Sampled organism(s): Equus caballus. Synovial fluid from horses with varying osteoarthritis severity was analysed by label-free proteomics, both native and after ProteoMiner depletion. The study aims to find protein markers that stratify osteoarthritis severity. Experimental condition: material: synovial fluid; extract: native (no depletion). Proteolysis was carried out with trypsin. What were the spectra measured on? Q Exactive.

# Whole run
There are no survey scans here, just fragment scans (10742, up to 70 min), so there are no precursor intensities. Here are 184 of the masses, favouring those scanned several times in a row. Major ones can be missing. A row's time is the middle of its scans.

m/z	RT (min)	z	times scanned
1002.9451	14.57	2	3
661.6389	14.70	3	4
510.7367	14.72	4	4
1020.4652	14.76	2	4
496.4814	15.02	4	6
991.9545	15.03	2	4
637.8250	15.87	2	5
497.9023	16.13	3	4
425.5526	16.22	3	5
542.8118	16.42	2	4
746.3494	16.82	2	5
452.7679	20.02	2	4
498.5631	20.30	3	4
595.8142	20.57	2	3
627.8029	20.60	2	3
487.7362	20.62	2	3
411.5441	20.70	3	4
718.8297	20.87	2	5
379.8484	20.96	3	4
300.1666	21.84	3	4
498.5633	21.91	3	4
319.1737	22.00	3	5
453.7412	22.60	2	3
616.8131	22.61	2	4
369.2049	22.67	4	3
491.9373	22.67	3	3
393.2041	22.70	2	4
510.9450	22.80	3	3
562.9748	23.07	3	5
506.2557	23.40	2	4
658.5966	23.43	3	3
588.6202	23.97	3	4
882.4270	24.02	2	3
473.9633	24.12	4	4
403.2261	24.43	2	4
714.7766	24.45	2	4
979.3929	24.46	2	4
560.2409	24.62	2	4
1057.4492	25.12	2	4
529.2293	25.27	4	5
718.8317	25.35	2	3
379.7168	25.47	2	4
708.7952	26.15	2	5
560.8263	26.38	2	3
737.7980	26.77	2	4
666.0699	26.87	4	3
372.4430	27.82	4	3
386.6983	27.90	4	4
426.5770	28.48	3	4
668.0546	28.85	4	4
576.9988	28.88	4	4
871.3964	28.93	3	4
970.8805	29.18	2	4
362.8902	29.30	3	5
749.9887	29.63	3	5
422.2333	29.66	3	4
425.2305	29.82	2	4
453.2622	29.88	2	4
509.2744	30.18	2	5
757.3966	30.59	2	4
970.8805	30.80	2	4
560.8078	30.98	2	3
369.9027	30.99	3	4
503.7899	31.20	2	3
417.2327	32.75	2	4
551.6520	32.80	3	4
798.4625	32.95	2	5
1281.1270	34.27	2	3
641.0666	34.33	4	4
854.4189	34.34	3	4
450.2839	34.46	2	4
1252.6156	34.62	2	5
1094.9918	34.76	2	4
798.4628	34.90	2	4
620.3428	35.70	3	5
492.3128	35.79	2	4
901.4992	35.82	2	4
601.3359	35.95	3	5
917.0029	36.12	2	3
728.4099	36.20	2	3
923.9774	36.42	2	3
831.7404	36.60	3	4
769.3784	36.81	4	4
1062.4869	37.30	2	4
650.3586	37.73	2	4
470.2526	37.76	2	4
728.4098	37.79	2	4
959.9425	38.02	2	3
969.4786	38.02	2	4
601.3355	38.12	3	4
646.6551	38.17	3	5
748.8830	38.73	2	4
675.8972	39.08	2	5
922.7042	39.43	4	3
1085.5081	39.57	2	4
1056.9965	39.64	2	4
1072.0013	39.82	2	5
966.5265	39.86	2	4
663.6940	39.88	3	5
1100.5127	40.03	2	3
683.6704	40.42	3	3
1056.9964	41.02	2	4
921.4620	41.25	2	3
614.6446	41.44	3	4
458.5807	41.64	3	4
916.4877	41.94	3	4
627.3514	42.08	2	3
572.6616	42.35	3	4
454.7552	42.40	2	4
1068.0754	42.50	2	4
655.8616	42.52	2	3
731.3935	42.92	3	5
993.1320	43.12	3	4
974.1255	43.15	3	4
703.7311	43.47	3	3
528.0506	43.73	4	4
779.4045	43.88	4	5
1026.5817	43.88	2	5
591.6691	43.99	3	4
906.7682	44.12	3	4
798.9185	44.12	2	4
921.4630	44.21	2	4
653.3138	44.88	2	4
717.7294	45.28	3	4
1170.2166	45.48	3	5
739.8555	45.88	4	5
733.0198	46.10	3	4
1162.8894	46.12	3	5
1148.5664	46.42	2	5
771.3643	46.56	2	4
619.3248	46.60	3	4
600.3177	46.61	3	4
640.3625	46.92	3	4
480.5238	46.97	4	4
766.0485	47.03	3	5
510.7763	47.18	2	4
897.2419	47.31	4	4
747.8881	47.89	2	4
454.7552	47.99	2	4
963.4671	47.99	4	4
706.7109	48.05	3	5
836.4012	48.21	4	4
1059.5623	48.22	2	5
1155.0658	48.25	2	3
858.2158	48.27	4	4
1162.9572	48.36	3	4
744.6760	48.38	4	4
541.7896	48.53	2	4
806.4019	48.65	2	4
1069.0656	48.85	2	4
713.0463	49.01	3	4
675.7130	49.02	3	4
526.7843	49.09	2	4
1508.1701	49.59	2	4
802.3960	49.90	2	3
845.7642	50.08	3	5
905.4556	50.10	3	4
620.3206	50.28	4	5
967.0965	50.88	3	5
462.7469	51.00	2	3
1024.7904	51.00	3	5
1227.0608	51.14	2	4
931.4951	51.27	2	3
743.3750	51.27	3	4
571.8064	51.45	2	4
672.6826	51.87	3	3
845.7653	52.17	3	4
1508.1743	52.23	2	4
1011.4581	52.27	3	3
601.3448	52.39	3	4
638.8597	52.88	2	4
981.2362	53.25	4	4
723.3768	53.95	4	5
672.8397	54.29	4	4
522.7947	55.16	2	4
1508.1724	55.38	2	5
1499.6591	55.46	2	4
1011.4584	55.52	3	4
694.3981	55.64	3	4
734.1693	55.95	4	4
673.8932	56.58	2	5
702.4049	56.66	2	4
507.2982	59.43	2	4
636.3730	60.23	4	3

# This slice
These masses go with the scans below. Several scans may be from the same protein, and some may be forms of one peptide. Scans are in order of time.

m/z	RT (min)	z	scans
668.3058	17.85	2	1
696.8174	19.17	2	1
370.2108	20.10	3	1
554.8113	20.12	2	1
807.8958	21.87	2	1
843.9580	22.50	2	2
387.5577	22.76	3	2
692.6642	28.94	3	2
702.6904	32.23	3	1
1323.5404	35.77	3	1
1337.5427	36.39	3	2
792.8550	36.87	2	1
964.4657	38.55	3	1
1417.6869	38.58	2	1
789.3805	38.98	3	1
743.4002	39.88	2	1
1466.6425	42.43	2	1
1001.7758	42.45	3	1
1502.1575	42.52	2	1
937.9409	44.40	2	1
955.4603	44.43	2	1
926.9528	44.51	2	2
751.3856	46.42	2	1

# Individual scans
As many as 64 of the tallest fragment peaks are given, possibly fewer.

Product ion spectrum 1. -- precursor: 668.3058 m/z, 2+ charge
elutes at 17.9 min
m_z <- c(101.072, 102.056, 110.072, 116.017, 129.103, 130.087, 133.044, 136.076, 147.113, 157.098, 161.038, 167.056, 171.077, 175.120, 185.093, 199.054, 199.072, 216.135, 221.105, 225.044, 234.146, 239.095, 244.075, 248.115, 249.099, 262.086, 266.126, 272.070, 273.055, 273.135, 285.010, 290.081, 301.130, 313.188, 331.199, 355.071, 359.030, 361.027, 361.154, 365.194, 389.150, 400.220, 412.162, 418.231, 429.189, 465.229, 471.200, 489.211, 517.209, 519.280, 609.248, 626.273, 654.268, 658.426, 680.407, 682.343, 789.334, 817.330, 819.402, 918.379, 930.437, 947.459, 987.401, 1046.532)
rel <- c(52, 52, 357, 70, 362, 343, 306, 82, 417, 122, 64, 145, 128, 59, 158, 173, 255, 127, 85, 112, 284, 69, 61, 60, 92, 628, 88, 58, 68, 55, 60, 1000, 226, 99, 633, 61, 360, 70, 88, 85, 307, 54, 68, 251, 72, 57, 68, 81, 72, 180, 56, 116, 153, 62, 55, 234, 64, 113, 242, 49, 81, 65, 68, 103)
Likeliest peptide: C(cam)EVQHYTSPSK
Certainty: 0.99
Alternatives: none close
Peak identities: 290.081 b2 | 331.199 y3 | 262.086 a2 | 147.113 y1 | 129.103 y1-H2O | 110.072 immonium H | 130.087 y1-NH3 | 389.150 b3 | 133.044 a1 | 234.146 y2 | 418.231 y4 | 819.402 y7 | 682.343 y6 | 301.130 HY internal | 519.280 y5 | 185.093 SP internal | 654.268 b5 | 216.135 y2-H2O | 157.098 SP-CO internal | 626.273 a5 | 817.330 b6 | 1046.532 y9 | 313.188 y3-H2O | 266.126 QH internal | 361.154 a3 | 365.194 VQH internal | 136.076 immonium Y | 489.211 a4 | 930.437 y8-NH3 | 517.209 b4 | 429.189 QHY internal | 987.401 b8-H2O | 947.459 y8 | 789.334 a6 | 272.070 b2-H2O | 465.229 y8-H2O^2 | 273.135 HY-CO internal | 400.220 y4-H2O | 102.056 immonium E | 101.072 immonium Q | 918.379 b7

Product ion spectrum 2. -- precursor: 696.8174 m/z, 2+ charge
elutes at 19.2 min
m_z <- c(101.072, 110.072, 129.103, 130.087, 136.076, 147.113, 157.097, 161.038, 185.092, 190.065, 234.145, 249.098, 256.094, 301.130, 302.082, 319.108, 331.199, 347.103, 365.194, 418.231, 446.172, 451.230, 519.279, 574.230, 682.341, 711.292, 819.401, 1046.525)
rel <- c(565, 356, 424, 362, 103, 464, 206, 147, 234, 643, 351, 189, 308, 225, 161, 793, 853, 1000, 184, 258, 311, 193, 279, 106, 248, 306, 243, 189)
Compared with scan 1, this peptide measures about 57.02 Da heavier. The peaks in common include that scan's y1, y2, y3, y4, y5, y6, y7 and y9. Moved by the same mass: that scan's b2 to 347.103, b3 to 446.172, b4 to 574.230, b5 to 711.292.
Likeliest peptide: (cam)-C(cam)EVQHYTSPSK
Certainty: 0.80
Alternatives: C(cam)E(cam)VQHYTSPSK 0.10
The site of the modification is ambiguous.
Peak identities (top candidate): 347.103 b2 | 331.199 y3 | 319.108 a2 | 190.065 a1 | 101.072 immonium Q | 147.113 y1 | 129.103 y1-H2O | 130.087 y1-NH3 | 110.072 immonium H | 234.145 y2 | 446.172 b3 | 711.292 b5 | 519.279 y5 | 418.231 y4 | 682.341 y6 | 819.401 y7 | 185.092 SP internal | 301.130 HY internal | 157.097 SP-CO internal | 1046.525 y9 | 365.194 VQH internal | 574.230 b4 | 136.076 immonium Y

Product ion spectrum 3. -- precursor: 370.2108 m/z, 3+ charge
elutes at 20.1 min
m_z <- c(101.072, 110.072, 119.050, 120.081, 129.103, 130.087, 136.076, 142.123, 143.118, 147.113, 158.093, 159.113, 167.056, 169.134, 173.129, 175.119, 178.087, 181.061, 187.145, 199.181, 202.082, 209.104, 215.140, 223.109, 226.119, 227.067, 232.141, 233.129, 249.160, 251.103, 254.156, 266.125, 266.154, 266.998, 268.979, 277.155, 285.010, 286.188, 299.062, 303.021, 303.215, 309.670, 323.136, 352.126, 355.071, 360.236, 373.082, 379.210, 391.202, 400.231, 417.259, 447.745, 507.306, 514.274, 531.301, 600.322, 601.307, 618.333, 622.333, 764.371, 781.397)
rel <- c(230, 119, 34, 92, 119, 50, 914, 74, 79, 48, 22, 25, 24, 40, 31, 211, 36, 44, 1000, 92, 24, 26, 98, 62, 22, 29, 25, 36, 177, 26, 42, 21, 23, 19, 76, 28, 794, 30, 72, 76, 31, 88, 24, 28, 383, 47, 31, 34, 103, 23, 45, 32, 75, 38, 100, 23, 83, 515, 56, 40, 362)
Likeliest peptide: TLIYSNNKR
Certainty: 0.99
Alternatives: none close
Peak identities: 187.145 a2 | 136.076 immonium Y | 618.333 y5 | 781.397 y6 | 175.119 y1 | 249.160 IY-CO internal | 391.202 y6^2 | 531.301 y4 | 215.140 b2 | 309.670 y5^2 | 601.307 y5-NH3 | 223.109 YS-CO internal | 417.259 y3 | 764.371 y6-NH3 | 514.274 y4-NH3 | 447.745 y7^2 | 303.215 y2 | 286.188 y2-NH3 | 277.155 IY internal | 251.103 YS internal | 202.082 SN internal | 266.154 y4^2 | 600.322 y5-H2O | 400.231 y3-NH3 | 158.093 y1-NH3

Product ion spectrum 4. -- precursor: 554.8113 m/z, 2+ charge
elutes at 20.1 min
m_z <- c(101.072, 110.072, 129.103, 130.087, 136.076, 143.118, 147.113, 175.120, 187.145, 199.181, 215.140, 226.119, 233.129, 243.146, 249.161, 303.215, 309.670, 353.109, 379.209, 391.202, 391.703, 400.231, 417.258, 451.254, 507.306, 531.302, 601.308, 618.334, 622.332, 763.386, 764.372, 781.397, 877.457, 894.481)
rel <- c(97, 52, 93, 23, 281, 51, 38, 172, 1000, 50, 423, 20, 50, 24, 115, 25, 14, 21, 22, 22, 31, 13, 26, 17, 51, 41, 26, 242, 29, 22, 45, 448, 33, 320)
The same neutral mass as scan 3, at another charge and at about the same time. Shared peaks include that scan's y1, y2, y3, y4, y5, y5^2, y6 and y6^2.
Likeliest peptide: TLIYSNNKR
Certainty: 0.99
Alternatives: none close
Peak identities: 187.145 a2 | 781.397 y6 | 215.140 b2 | 894.481 y7 | 136.076 immonium Y | 618.334 y5 | 175.120 y1 | 764.372 y6-NH3 | 531.302 y4 | 877.457 y7-NH3 | 601.308 y5-NH3 | 417.258 y3 | 303.215 y2 | 243.146 NK internal | 763.386 y6-H2O | 391.202 y6^2 | 309.670 y5^2 | 400.231 y3-NH3

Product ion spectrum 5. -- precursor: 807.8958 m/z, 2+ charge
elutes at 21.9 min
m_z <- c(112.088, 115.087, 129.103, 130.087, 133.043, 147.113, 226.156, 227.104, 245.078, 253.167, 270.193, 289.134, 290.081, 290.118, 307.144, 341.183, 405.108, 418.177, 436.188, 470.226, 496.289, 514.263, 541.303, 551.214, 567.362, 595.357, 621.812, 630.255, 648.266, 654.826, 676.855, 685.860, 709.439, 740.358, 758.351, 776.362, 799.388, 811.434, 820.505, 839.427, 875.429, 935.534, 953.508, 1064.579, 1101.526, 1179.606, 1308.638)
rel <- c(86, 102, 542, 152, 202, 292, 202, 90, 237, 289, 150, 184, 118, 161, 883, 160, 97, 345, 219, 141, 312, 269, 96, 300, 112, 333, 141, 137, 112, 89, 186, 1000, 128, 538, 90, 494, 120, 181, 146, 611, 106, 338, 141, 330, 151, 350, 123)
Likeliest peptide: EDIRPEVPKDEC(cam)K
Certainty: 0.99
Alternatives: none close
Peak identities: 685.860 y11^2 | 307.144 y2 | 839.427 b7 | 129.103 y1-H2O | 740.358 b6 | 776.362 y6 | 1179.606 b10 | 418.177 y3-H2O | 1064.579 b9 | 496.289 IRPE internal | 551.214 y4 | 147.113 y1 | 514.263 b4 | 245.078 b2 | 436.188 y3 | 133.043 immonium C(cam) | 226.156 PK internal | 676.855 y11-H2O^2 | 289.134 y2-H2O | 811.434 a7 | 290.118 y2-NH3 | 341.183 PKD internal | 130.087 y1-NH3 | 1101.526 y9 | 270.193 IR internal | 470.226 PKDE internal | 630.255 PKDEC(cam) internal | 1308.638 b11 | 799.388 prec-NH3^2 | 290.081 EC(cam) internal | 875.429 y7 | 405.108 DEC(cam) internal | 227.104 PE internal | 758.351 y6-H2O | 654.826 b11^2 | 112.088 immonium R-NH3

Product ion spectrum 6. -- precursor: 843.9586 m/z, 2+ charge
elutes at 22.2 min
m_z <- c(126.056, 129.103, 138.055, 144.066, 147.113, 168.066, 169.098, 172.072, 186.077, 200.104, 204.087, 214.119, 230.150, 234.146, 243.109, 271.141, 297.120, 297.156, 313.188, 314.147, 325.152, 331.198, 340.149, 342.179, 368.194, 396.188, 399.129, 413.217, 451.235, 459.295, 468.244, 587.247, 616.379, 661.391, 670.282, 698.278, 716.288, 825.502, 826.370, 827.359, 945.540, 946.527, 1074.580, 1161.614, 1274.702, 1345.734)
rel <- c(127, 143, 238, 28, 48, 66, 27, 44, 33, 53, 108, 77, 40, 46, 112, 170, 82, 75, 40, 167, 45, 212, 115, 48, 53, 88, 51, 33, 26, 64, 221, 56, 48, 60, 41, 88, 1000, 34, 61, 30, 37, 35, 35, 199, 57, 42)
Likeliest peptide: VNGAAISQ(deam)GVQTTKPSK
Certainty: 0.55
Alternatives: VNGAAISQGVQ(deam)TTKPSK 0.40
The site of the modification is ambiguous.
Peak identities (top candidate): 331.198 y3 | 1161.614 y11 | 271.141 b3 | 314.147 NGAA internal | 129.103 y1-H2O | 243.109 NGA internal | 396.188 b5-NH3 | 214.119 b2 | 459.295 y4 | 661.391 y6 | 1274.702 y12 | 200.104 GAA internal | 147.113 y1 | 342.179 b4 | 234.146 y2 | 325.152 b4-NH3 | 1345.734 y13 | 313.188 y3-H2O | 945.540 y9 | 1074.580 y10 | 413.217 b5

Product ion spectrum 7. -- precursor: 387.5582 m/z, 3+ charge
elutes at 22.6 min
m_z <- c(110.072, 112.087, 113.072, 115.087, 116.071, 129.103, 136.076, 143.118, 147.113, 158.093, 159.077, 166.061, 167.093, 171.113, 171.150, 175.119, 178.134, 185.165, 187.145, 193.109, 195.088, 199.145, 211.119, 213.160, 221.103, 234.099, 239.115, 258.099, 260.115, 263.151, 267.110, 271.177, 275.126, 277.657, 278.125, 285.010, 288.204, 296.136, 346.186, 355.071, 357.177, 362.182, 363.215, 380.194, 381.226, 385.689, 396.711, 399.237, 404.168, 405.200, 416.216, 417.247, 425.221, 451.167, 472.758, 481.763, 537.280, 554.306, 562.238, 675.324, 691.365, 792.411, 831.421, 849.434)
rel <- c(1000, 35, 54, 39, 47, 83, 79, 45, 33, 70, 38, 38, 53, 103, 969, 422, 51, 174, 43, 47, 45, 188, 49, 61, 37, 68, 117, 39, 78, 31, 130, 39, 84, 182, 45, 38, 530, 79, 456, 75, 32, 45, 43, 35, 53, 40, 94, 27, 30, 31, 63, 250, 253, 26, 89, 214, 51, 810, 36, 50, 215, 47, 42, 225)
Likeliest peptide: VVLGTHHELR
Certainty: 0.99
Alternatives: none close
Peak identities: 110.072 immonium H | 171.150 a2 | 554.306 y4 | 288.204 y2 | 346.186 y5^2 | 175.119 y1 | 425.221 y7^2 | 417.247 y3 | 849.434 y7 | 691.365 y5 | 481.763 y8^2 | 199.145 b2 | 277.657 y4^2 | 185.165 VL-CO internal | 267.110 HE internal | 239.115 TH internal | 171.113 LG internal | 396.711 y6^2 | 472.758 y8-H2O^2 | 275.126 HH internal | 296.136 GTH internal | 158.093 y1-NH3 | 416.216 y7-H2O^2 | 213.160 VL internal | 537.280 y4-NH3 | 211.119 TH-CO internal | 792.411 y6 | 362.182 HEL-H2O internal | 278.125 GTH-H2O internal | 143.118 LG-CO internal | 831.421 y7-H2O | 271.177 y2-NH3 | 159.077 GT internal | 221.103 TH-H2O internal | 380.194 HEL internal | 112.087 immonium R-NH3 | 404.168 HHE internal | 399.237 y3-H2O

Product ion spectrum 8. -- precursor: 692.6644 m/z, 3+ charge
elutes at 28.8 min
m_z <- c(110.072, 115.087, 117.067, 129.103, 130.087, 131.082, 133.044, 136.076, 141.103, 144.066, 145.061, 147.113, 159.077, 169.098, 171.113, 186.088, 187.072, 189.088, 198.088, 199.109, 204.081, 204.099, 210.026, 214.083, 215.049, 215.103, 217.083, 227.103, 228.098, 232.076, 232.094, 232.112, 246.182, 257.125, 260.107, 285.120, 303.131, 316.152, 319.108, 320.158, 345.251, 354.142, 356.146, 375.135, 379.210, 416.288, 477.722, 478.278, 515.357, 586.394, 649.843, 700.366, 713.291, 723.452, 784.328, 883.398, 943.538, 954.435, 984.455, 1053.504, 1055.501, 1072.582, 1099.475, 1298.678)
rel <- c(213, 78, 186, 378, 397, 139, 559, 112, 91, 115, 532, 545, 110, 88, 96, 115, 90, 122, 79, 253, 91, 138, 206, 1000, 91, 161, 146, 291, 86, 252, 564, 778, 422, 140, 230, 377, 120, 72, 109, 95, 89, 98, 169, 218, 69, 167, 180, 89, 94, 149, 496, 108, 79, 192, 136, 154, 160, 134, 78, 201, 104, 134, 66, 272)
Likeliest peptide: SGSAC(cam)VDTPEEGYHAVAVVK
Certainty: 0.99
Alternatives: none close
Peak identities: 214.083 b3-H2O | 232.112 C(cam)V-CO internal | 232.094 b3 | 133.044 immonium C(cam) | 147.113 y1 | 145.061 b2 | 649.843 y12^2 | 246.182 y2 | 130.087 y1-NH3 | 129.103 y1-H2O | 285.120 b4-H2O | 227.103 PE internal | 1298.678 y12 | 199.109 TP internal | 232.076 AC(cam) internal | 260.107 C(cam)V internal | 375.135 C(cam)VD internal | 110.072 immonium H | 723.452 y7 | 117.067 a2 | 356.146 PEE internal | 416.288 y4 | 215.103 VD internal | 943.538 y9 | 586.394 y6 | 217.083 DT internal | 131.082 SA-CO internal | 204.099 a3 | 1072.582 y10 | 189.088 DT-CO internal | 303.131 b4 | 136.076 immonium Y | 159.077 SA internal | 319.108 SAC(cam) internal | 700.366 y13^2 | 171.113 AV internal | 515.357 y5 | 204.081 AC(cam)-CO internal | 187.072 EG internal | 345.251 y3 | 713.291 PEEGYH internal | 316.152 VDT internal | 379.210 HAVA internal

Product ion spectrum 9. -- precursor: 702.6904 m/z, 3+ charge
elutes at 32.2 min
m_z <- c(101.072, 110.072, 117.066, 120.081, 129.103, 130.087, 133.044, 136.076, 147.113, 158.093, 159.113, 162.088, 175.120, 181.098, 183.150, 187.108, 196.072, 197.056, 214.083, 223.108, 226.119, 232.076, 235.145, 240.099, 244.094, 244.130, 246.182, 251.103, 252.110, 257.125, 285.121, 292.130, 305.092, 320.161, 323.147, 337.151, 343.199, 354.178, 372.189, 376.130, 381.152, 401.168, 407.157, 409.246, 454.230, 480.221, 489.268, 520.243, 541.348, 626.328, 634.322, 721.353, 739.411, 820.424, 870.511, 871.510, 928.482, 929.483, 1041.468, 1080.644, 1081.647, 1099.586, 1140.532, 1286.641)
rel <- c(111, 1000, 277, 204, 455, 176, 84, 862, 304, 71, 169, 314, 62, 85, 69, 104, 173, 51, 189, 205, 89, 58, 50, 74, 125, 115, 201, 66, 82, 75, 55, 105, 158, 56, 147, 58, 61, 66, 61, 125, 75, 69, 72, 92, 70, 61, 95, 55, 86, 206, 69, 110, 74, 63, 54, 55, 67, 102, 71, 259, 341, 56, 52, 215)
Likeliest peptide: VSYQDKVPSTDFLHNEVK
Certainty: 0.90
Alternatives: none close
Peak identities: 110.072 immonium H | 136.076 immonium Y | 129.103 y1-H2O | 147.113 y1 | 1286.641 y11 | 626.328 y5 | 223.108 SY-CO internal | 120.081 immonium F | 246.182 y2 | 130.087 y1-NH3 | 159.113 a2 | 244.094 QD internal | 244.130 DK internal | 101.072 immonium Q | 721.353 b6 | 292.130 YQ internal | 187.108 b2 | 489.268 y4 | 252.110 HN internal | 381.152 HNE internal | 739.411 y6 | 407.157 YQD internal | 401.168 PSTD internal | 251.103 SY internal | 820.424 b7 | 480.221 HNEV internal | 372.189 QDK internal | 343.199 DKV internal

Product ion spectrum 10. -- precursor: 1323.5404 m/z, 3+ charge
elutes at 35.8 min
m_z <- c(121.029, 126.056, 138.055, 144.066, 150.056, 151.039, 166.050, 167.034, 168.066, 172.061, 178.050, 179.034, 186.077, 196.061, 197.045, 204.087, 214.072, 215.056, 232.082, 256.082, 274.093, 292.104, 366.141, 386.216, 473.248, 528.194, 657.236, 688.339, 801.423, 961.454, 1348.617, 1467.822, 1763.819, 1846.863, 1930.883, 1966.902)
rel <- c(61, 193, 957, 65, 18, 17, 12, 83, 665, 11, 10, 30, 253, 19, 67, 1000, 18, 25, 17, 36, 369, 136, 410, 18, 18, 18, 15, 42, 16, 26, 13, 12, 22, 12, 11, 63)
Likeliest peptide: NSTLC(cam)NLC(cam)IGSASGPGR, carrying an N-glycan of composition HexNAc4Hex5NeuAc2 (+2204.772 Da) at an undetermined site
Certainty: 0.90
Alternatives: none close
Peak identities: 204.087 oxonium HexNAc | 138.055 oxonium HexNAc fragment | 168.066 oxonium HexNAc-2H2O | 366.141 oxonium HexHexNAc | 274.093 oxonium NeuAc-H2O | 186.077 oxonium HexNAc-H2O | 292.104 oxonium NeuAc | 144.066 oxonium HexNAc fragment | 1966.902 Y1 | 688.339 y8 | 961.454 y10 | 1763.819 Y0 | 473.248 y5 | 528.194 oxonium Hex2HexNAc | 386.216 y4 | 801.423 y9 | 657.236 oxonium HexHexNAcNeuAc | 1348.617 y13

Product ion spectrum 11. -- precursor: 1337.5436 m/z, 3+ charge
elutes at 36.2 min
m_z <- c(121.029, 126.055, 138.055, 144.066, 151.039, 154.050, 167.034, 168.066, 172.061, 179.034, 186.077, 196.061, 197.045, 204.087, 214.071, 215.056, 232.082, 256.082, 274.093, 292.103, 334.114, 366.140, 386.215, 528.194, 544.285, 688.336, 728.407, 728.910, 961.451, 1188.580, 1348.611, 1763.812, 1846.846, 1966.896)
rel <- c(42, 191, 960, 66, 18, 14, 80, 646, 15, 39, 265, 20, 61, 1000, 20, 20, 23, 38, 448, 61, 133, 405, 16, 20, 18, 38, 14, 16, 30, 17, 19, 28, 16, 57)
Likeliest peptide: unassigned

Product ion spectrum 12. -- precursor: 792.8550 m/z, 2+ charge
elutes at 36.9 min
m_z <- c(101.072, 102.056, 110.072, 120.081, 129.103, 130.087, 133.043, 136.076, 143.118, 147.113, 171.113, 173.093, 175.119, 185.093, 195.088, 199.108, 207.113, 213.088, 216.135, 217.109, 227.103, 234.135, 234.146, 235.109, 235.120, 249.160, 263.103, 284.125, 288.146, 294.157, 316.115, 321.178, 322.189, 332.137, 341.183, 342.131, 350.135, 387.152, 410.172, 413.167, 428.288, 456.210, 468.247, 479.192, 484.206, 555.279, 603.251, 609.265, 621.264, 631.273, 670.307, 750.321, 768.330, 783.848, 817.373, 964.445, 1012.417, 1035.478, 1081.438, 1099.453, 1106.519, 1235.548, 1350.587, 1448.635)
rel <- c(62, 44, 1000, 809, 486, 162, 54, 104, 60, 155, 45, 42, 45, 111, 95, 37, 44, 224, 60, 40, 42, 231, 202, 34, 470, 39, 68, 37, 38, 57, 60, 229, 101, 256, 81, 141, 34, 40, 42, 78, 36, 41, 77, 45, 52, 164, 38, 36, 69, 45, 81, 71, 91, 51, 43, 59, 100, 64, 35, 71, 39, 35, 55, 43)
Likeliest peptide: HPDEAAFFDSFSSK
Certainty: 0.99
Alternatives: none close
Peak identities: 110.072 immonium H | 120.081 immonium F | 129.103 y1-H2O | 235.120 b2 | 332.137 b3-H2O | 321.178 y3 | 213.088 PD internal | 234.146 y2 | 555.279 y5 | 130.087 y1-NH3 | 147.113 y1 | 342.131 PDE internal | 185.093 PD-CO internal | 1012.417 b9-H2O | 768.330 b7 | 670.307 y6 | 413.167 PDEA internal | 468.247 y4 | 1099.453 b10-H2O | 750.321 b7-H2O | 621.264 b6 | 263.103 FD internal | 1035.478 y9 | 216.135 y2-H2O | 316.115 DEA internal | 964.445 y8 | 1350.587 y12 | 484.206 PDEAA internal | 783.848 prec-H2O^2 | 479.192 b4 | 631.273 PDEAAF internal | 102.056 immonium E | 207.113 SF-CO internal | 817.373 y7 | 410.172 FFD internal | 217.109 b2-H2O | 387.152 DEAA internal | 1106.519 y10 | 603.251 b6-H2O | 350.135 FDS internal | 235.109 SF internal

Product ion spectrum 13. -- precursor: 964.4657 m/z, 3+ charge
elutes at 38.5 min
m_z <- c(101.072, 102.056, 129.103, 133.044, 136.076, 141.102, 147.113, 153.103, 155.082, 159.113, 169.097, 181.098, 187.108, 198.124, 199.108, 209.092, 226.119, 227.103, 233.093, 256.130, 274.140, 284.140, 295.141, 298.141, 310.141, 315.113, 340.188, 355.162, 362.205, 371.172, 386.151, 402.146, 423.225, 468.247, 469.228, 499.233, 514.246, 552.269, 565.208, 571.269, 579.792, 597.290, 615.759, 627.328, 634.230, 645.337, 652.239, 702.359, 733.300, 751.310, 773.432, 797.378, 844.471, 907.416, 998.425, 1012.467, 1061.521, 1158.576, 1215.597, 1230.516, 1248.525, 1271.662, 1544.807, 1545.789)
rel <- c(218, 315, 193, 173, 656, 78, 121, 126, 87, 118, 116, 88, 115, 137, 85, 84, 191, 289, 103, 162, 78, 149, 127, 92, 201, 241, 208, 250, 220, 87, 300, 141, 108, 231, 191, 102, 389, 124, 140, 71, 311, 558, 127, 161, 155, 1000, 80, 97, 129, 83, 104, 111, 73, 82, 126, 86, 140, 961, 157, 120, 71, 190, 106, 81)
Likeliest peptide: (cam)-APELEPSGC(cam)YSVSSVLPGC(cam)AKPWSQK
Certainty: 0.70
Alternatives: other 0.30
Peak identities: 645.337 y5 | 1158.576 y10 | 136.076 immonium Y | 597.290 b5 | 514.246 PGC(cam)AK internal | 102.056 immonium E | 579.792 y10^2 | 386.151 PGC(cam)A internal | 227.103 PE internal | 355.162 b3 | 315.113 PGC(cam) internal | 468.247 b4 | 362.205 y3 | 101.072 a1 | 340.188 PEL internal | 129.103 y1-H2O | 469.228 PELE internal | 226.119 b2 | 1271.662 y11 | 133.044 immonium C(cam) | 256.130 SVS-H2O internal | 627.328 y5-H2O | 284.140 PW internal | 402.146 PSGC(cam) internal | 1061.521 y9 | 565.208 PSGC(cam)Y internal | 198.124 a2 | 998.425 b9 | 147.113 y1 | 1230.516 b11-H2O | 159.113 SV-CO internal | 169.097 SV-H2O internal | 187.108 SV internal | 1544.807 y14 | 773.432 y6 | 499.233 PWSQ internal | 371.172 PWS internal | 155.082 PG internal | 199.108 PE-CO internal | 209.092 PE-H2O internal | 652.239 PSGC(cam)YS internal | 274.140 SVS internal | 844.471 y7 | 1248.525 b11

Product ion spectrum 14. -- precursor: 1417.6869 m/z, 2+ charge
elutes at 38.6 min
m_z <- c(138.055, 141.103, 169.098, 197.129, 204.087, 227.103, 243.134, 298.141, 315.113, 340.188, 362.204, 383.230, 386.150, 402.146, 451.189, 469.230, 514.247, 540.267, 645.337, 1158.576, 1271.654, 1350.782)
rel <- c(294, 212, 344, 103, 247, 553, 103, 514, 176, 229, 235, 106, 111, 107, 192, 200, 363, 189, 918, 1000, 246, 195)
Likeliest peptide: APELEPSGC(cam)YSVSSVLPGC(cam)AKPWSQK
Certainty: 0.90
Alternatives: none close
Peak identities: 1158.576 y10 | 645.337 y5 | 227.103 PE internal | 298.141 b3 | 514.247 PGC(cam)AK internal | 169.098 b2 | 1271.654 y11 | 362.204 y3 | 340.188 PEL internal | 141.103 a2 | 469.230 PELE internal | 540.267 b5 | 315.113 PGC(cam) internal | 386.150 PGC(cam)A internal | 402.146 PSGC(cam) internal | 243.134 EL internal

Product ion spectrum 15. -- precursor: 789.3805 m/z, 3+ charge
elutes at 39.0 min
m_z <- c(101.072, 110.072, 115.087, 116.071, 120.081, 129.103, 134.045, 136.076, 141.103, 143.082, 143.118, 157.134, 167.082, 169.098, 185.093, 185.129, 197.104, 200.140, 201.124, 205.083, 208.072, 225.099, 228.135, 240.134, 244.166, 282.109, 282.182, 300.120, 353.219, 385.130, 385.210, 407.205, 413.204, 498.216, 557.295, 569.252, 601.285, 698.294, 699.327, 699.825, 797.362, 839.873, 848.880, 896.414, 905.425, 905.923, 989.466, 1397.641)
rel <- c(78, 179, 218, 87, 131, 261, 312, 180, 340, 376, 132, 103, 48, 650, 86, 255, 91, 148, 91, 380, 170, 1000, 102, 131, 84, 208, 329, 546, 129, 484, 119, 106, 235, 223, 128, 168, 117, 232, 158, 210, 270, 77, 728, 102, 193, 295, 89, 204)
Likeliest peptide: none found

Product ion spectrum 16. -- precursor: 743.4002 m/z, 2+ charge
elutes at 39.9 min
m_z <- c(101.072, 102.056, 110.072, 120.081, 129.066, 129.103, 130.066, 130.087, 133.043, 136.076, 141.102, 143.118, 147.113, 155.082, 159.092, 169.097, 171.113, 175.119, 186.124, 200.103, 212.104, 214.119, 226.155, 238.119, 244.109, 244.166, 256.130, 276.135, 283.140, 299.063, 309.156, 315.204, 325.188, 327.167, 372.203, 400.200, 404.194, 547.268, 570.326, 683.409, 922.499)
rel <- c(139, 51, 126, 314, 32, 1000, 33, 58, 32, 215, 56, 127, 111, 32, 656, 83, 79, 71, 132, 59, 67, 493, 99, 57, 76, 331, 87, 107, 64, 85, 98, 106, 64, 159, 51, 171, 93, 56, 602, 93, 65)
Likeliest peptide: (cam)-VGWFQQIPGTAPK
Certainty: 0.70
Alternatives: other 0.30
Peak identities: 129.103 a1 | 159.092 immonium W | 570.326 y6 | 214.119 b2 | 244.166 y2 | 120.081 immonium F | 400.200 b3 | 327.167 PGTA internal | 101.072 immonium Q | 186.124 a2 | 147.113 y1 | 276.135 FQ internal | 315.204 y3 | 226.155 y2-H2O | 683.409 y7 | 404.194 FQQ internal | 256.130 PGT internal | 169.097 AP internal | 244.109 GW internal | 922.499 y9-NH3 | 130.087 y1-NH3 | 238.119 PGT-H2O internal | 547.268 b4 | 141.102 AP-CO internal | 372.203 a3 | 155.082 PG internal

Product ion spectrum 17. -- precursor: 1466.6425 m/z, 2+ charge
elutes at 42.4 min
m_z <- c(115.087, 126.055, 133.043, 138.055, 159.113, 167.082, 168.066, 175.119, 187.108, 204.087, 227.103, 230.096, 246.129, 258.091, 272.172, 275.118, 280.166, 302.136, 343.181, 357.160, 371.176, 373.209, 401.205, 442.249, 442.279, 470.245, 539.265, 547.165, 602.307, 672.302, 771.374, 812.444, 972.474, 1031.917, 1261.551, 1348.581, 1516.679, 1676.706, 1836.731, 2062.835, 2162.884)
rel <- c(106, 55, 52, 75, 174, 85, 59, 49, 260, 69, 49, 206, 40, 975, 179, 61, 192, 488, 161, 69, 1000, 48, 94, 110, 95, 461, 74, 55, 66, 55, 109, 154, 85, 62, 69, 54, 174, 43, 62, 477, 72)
Likeliest peptide: SVDVPC(cam)IVPEC(cam)C(cam)PASC(cam)EC(cam)PLC(cam)GLPR
Certainty: 0.99
Alternatives: none close
Peak identities: 371.176 PC(cam)I internal | 302.136 b3 | 2062.835 y17 | 470.245 VPC(cam)I internal | 187.108 b2 | 272.172 y2 | 1516.679 y13 | 159.113 a2 | 812.444 y7 | 771.374 b7 | 442.279 y4 | 401.205 b4 | 972.474 y8 | 1261.551 y10 | 357.160 VPC(cam) internal | 602.307 y5 | 1031.917 y17^2 | 1836.731 y15 | 547.165 PEC(cam)C(cam) internal | 1348.581 y11 | 133.043 immonium C(cam) | 175.119 y1 | 373.209 a4 | 1676.706 y14

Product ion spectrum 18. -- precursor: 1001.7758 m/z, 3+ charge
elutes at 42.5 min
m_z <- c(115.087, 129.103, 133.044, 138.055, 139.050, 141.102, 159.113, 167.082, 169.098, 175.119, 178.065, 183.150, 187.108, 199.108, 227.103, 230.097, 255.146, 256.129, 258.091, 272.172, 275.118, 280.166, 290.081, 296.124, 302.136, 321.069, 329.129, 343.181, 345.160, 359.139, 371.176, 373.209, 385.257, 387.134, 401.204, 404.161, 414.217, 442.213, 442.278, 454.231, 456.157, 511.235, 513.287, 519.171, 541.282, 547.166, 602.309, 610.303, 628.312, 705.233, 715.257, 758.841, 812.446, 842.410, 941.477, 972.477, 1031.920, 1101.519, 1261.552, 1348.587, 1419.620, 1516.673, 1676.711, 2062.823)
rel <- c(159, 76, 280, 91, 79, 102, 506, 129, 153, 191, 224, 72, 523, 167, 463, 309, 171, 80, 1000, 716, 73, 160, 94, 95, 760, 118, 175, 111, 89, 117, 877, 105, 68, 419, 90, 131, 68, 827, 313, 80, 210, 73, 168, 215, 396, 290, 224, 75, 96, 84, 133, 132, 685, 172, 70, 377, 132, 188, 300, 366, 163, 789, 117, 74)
Likeliest peptide: SVDVPC(cam)IAVPEC(cam)C(cam)PASC(cam)EC(cam)PLC(cam)GLPR
Certainty: 0.99
Alternatives: none close
Peak identities: 258.091 PC(cam) internal | 371.176 PC(cam)I internal | 442.213 PC(cam)IA internal | 1516.673 y13 | 302.136 b3 | 272.172 y2 | 812.446 y7 | 187.108 b2 | 159.113 a2 | 227.103 PE internal | 387.134 PEC(cam) internal | 541.282 PC(cam)IAV internal | 972.477 y8 | 1348.587 y11 | 442.278 y4 | 230.097 PC(cam)-CO internal | 1261.552 y10 | 547.166 PEC(cam)C(cam) internal | 133.044 immonium C(cam) | 602.309 y5 | 175.119 y1 | 1101.519 y9 | 329.129 C(cam)PA internal | 842.410 b8 | 255.146 y2-NH3 | 199.108 PE-CO internal | 1419.620 y12 | 169.098 b2-H2O | 715.257 PEC(cam)C(cam)PA internal | 1031.920 y17^2 | 758.841 y13^2 | 321.069 C(cam)C(cam) internal | 1676.711 y14 | 373.209 a4 | 290.081 EC(cam) internal | 401.204 b4 | 345.160 C(cam)IA internal | 705.233 PASC(cam)EC(cam) internal | 256.129 PAS internal | 2062.823 y17 | 941.477 b9 | 385.257 y3

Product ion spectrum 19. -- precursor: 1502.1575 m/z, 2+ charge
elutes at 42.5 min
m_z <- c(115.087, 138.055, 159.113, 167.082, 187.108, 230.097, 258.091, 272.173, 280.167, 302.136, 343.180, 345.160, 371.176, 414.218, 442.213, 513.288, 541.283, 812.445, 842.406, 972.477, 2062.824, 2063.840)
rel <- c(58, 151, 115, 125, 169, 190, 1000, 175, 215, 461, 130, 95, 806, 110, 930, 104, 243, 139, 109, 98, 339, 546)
Same neutral mass as scan 18, at another charge and at about the same time. Recurring here: that scan's b2, b3, b8, y2, y7, y8 and y17.
Likeliest peptide: SVDVPC(cam)IAVPEC(cam)C(cam)PASC(cam)EC(cam)PLC(cam)GLPR
Certainty: 0.90
Alternatives: none close
Peak identities: 442.213 PC(cam)IA internal | 371.176 PC(cam)I internal | 2063.840 y17 13C | 302.136 b3 | 2062.824 y17 | 541.283 PC(cam)IAV internal | 272.173 y2 | 187.108 b2 | 812.445 y7 | 159.113 a2 | 842.406 b8 | 972.477 y8 | 345.160 C(cam)IA internal

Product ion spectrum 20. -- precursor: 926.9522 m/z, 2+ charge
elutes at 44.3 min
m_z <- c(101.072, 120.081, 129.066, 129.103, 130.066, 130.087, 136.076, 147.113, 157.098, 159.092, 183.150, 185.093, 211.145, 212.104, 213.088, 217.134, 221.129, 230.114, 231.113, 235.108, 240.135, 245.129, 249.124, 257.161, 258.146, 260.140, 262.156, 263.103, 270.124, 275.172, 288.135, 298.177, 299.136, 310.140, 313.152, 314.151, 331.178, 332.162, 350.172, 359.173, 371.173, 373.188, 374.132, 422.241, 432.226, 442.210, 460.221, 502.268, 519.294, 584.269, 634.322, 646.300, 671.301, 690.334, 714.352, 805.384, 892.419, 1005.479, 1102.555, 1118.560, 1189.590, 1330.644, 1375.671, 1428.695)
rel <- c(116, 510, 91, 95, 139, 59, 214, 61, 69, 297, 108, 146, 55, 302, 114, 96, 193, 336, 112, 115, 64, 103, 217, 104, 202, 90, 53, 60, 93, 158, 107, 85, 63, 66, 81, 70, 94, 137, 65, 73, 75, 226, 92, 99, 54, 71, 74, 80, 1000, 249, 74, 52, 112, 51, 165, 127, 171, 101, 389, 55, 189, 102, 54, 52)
Likeliest peptide: GATFTWSPLSGNDPFQK
Certainty: 0.99
Alternatives: none close
Peak identities: 519.294 y4 | 120.081 immonium F | 1102.555 y10 | 230.114 b3 | 212.104 b3-H2O | 159.092 immonium W | 584.269 PLSGND internal | 373.188 PFQ internal | 249.124 TF internal | 258.146 y2-NH3 | 221.129 TF-CO internal | 1189.590 y11 | 892.419 y8 | 275.172 y2 | 185.093 SP internal | 332.162 TFT-H2O internal | 805.384 y7 | 101.072 a2 | 213.088 DP internal | 231.113 TF-H2O internal | 183.150 PL-CO internal | 288.135 TW internal | 257.161 y2-H2O | 245.129 PF internal | 422.241 y3 | 217.134 PF-CO internal | 129.103 y1-H2O | 270.124 TW-H2O internal | 374.132 SGND internal | 129.066 b2 | 260.140 TW-CO internal | 298.177 SPL internal | 502.268 y4-NH3 | 371.173 WSP internal | 634.322 y5 | 460.221 b5-H2O | 359.173 b4-H2O | 157.098 SP-CO internal | 350.172 TFT internal | 147.113 y1 | 130.087 y1-NH3 | 211.145 PL internal | 1375.671 y12 | 646.300 b6-H2O

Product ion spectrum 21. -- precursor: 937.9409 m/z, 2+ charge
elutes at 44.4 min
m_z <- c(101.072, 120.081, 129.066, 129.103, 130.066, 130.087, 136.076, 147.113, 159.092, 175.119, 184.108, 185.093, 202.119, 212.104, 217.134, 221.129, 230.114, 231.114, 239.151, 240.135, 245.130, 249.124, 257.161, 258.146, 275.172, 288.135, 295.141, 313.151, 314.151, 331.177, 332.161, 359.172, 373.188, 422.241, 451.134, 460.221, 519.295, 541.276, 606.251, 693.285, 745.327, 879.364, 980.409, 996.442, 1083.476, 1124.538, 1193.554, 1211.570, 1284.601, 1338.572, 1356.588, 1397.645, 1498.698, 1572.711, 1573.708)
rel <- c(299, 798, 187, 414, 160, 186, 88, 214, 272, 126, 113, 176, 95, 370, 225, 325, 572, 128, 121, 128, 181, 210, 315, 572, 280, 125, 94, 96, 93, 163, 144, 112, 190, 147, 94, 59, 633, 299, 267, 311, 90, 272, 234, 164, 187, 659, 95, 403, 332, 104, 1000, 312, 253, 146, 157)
Relative to scan 20, the neutral mass is about 21.98 Da heavier. The peaks in common include that scan's b2, b3, y1, y2, y3 and y4. Shifted by that mass: that scan's y10 to 1124.538, y11 to 1211.570, y12 to 1397.645.
Likeliest peptide: GATFTWSPLSGNDPFQK plus a sodium ion in place of a proton (+21.982 Da), site not determined
Certainty: 0.90
Alternatives: none close
Peak identities: 1356.588 b13 | 120.081 immonium F | 1124.538 y10 | 519.295 y4 | 230.114 b3 | 258.146 y2-NH3 | 129.103 y1-H2O | 1211.570 y11 | 212.104 b3-H2O | 221.129 TF-CO internal | 257.161 y2-H2O | 1397.645 y12 | 101.072 a2 | 275.172 y2 | 159.092 immonium W | 606.251 PLSGND(na) internal | 1498.698 y13 | 217.134 PF-CO internal | 147.113 y1 | 249.124 TF internal | 373.188 PFQ internal | 129.066 b2 | 130.087 y1-NH3 | 245.130 PF internal | 185.093 SP internal | 422.241 y3 | 231.114 TF-H2O internal | 288.135 TW internal | 359.172 b4-H2O | 1338.572 b13-H2O | 202.119 a3 | 1193.554 y11-H2O | 460.221 b5-H2O

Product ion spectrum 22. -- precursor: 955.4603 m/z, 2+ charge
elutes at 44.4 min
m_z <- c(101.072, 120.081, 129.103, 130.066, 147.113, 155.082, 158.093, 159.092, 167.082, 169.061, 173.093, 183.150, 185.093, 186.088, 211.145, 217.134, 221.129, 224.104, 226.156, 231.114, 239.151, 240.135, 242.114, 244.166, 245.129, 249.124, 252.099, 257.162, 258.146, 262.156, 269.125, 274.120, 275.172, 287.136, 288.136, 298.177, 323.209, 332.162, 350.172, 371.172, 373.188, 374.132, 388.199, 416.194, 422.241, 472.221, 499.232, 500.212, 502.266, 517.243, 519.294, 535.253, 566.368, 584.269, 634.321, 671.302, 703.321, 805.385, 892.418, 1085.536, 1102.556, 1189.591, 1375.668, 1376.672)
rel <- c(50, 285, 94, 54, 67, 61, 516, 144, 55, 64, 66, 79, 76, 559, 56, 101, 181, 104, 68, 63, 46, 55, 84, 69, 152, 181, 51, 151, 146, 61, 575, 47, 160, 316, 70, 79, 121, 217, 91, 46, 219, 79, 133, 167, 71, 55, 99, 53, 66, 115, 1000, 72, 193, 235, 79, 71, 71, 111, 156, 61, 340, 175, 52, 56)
Against scan 20, the neutral mass is about 57.02 Da heavier. Shared peaks include scan 20's y3, y4, y5, y7, y8, y10, y11 and y12. Moved by the same mass: scan 20's b2 to 186.088, b3 to 287.136.
Likeliest peptide: (cam)-GATFTWSPLSGNDPFQK
Certainty: 0.75
Alternatives: other 0.25
Peak identities: 519.294 y4 | 269.125 b3-H2O | 186.088 b2 | 158.093 a2 | 1102.556 y10 | 287.136 b3 | 120.081 immonium F | 584.269 PLSGND internal | 373.188 PFQ internal | 332.162 TFT-H2O internal | 249.124 TF internal | 221.129 TF-CO internal | 1189.591 y11 | 416.194 b4-H2O | 275.172 y2 | 892.418 y8 | 245.129 PF internal | 257.162 y2-H2O | 258.146 y2-NH3 | 159.092 immonium W | 517.243 b5-H2O | 805.385 y7 | 217.134 PF-CO internal | 129.103 y1-H2O | 350.172 TFT internal | 634.321 y5 | 183.150 PL-CO internal | 298.177 SPL internal | 374.132 SGND internal | 185.093 SP internal | 535.253 b5 | 703.321 b6-H2O | 422.241 y3 | 288.136 TW internal | 147.113 y1 | 173.093 AT internal | 502.266 y4-NH3 | 231.114 TF-H2O internal | 155.082 AT-H2O internal | 1085.536 y10-NH3 | 211.145 PL internal | 1376.672 y12 13C | 167.082 SP-H2O internal | 472.221 TWSP internal | 1375.668 y12 | 101.072 immonium Q | 274.120 WS internal | 371.172 WSP internal

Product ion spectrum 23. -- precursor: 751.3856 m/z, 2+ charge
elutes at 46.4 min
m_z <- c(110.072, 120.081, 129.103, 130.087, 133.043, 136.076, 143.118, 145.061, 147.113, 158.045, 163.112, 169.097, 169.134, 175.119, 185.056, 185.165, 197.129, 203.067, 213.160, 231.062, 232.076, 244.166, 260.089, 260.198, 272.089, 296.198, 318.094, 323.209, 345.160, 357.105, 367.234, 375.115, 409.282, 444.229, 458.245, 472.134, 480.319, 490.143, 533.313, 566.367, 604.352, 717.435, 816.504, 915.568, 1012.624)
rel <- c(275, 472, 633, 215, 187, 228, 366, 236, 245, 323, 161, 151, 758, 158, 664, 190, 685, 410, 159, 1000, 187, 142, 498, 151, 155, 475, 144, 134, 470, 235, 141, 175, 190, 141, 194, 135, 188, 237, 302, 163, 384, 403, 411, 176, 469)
Likeliest peptide: N(deam)DSGDPVVIAC(cam)LIK
Certainty: 0.98
Alternatives: none close
Peak identities: 231.062 b2 | 129.103 y1-H2O | 260.089 DSG internal | 296.198 PVV internal | 345.160 IAC(cam) internal | 1012.624 y9 | 816.504 y7 | 203.067 a2 | 717.435 y6 | 604.352 y5 | 533.313 y4 | 147.113 y1 | 490.143 b5 | 357.105 b4-H2O | 130.087 y1-NH3 | 458.245 IAC(cam)L internal | 409.282 PVVI internal | 480.319 PVVIA internal | 133.043 immonium C(cam) | 915.568 y8 | 375.115 b4 | 260.198 y2 | 318.094 b3 | 444.229 VIAC(cam) internal | 472.134 b5-H2O

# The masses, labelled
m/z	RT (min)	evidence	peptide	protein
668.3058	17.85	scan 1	C(cam)EVQHYTSPSK	Ig-like domain-containing protein (H9GZV1)
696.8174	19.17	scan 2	(cam)-C(cam)EVQHYTSPSK (site uncertain)	Ig-like domain-containing protein (H9GZV1)
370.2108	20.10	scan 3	TLIYSNNKR	a variant or close relative of IGL
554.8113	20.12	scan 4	TLIYSNNKR	a variant or close relative of IGL
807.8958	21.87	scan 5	EDIRPEVPKDEC(cam)K	TF
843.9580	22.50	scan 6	VNGAAISQ(deam)GVQTTKPSK (site uncertain)	IGL
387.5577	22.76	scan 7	VVLGTHHELR	PLG
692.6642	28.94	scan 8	SGSAC(cam)VDTPEEGYHAVAVVK	TF
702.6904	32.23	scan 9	VSYQDKVPSTDFLHNEVK	SMB domain-containing protein (F6VTD3)
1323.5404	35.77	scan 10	NSTLC(cam)NLC(cam)IGSASGPGR and an N-glycan of composition HexNAc4Hex5NeuAc2 (+2204.772 Da), position not fixed by the fragments	TF
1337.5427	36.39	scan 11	unassigned	-
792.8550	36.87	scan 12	HPDEAAFFDSFSSK	FGA
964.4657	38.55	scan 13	(cam)-APELEPSGC(cam)YSVSSVLPGC(cam)AKPWSQK (uncertain)	Ig-like domain-containing protein (H9GZV1), if the peptide is right
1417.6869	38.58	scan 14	APELEPSGC(cam)YSVSSVLPGC(cam)AKPWSQK	Ig-like domain-containing protein (H9GZV1)
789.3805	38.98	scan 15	unassigned	-
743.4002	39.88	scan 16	(cam)-VGWFQQIPGTAPK (uncertain)	IGL, if the peptide is right
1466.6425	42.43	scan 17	SVDVPC(cam)IVPEC(cam)C(cam)PASC(cam)EC(cam)PLC(cam)GLPR	Ig-like domain-containing protein (H9GZV1)
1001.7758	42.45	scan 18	SVDVPC(cam)IAVPEC(cam)C(cam)PASC(cam)EC(cam)PLC(cam)GLPR	a variant or close relative of Ig-like domain-containing protein (H9GZV1)
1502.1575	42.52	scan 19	SVDVPC(cam)IAVPEC(cam)C(cam)PASC(cam)EC(cam)PLC(cam)GLPR	a variant or close relative of Ig-like domain-containing protein (H9GZV1)
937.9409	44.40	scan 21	GATFTWSPLSGNDPFQK + a sodium ion in place of a proton (+21.982 Da) (site open)	Ig-like domain-containing protein (H9GZV1)
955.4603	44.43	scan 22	(cam)-GATFTWSPLSGNDPFQK (uncertain)	Ig-like domain-containing protein (H9GZV1), if the peptide is right
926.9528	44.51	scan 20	GATFTWSPLSGNDPFQK	Ig-like domain-containing protein (H9GZV1)
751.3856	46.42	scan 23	N(deam)DSGDPVVIAC(cam)LIK	Ig-like domain-containing protein (H9GZV1)

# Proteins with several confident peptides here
- Scans 1, 2, 14, 17, 18, 19, 20, 21 and 23: 6 peptides of Ig-like domain-containing protein (H9GZV1) or of its close relatives. Scans 13 and 22 may belong here too.
- Scans 3, 4 and 6: 2 peptides of Immmunoglobulin lambda light chain variable region (IGL, A0A0A1E6F3) or of its close relatives. Scan 16 may belong here too.
- Scans 5, 8 and 10: 3 peptides of Serotransferrin (TF, P27425). These scans cover residues 349-361, 437-456 and 515-531 of its 706 residues.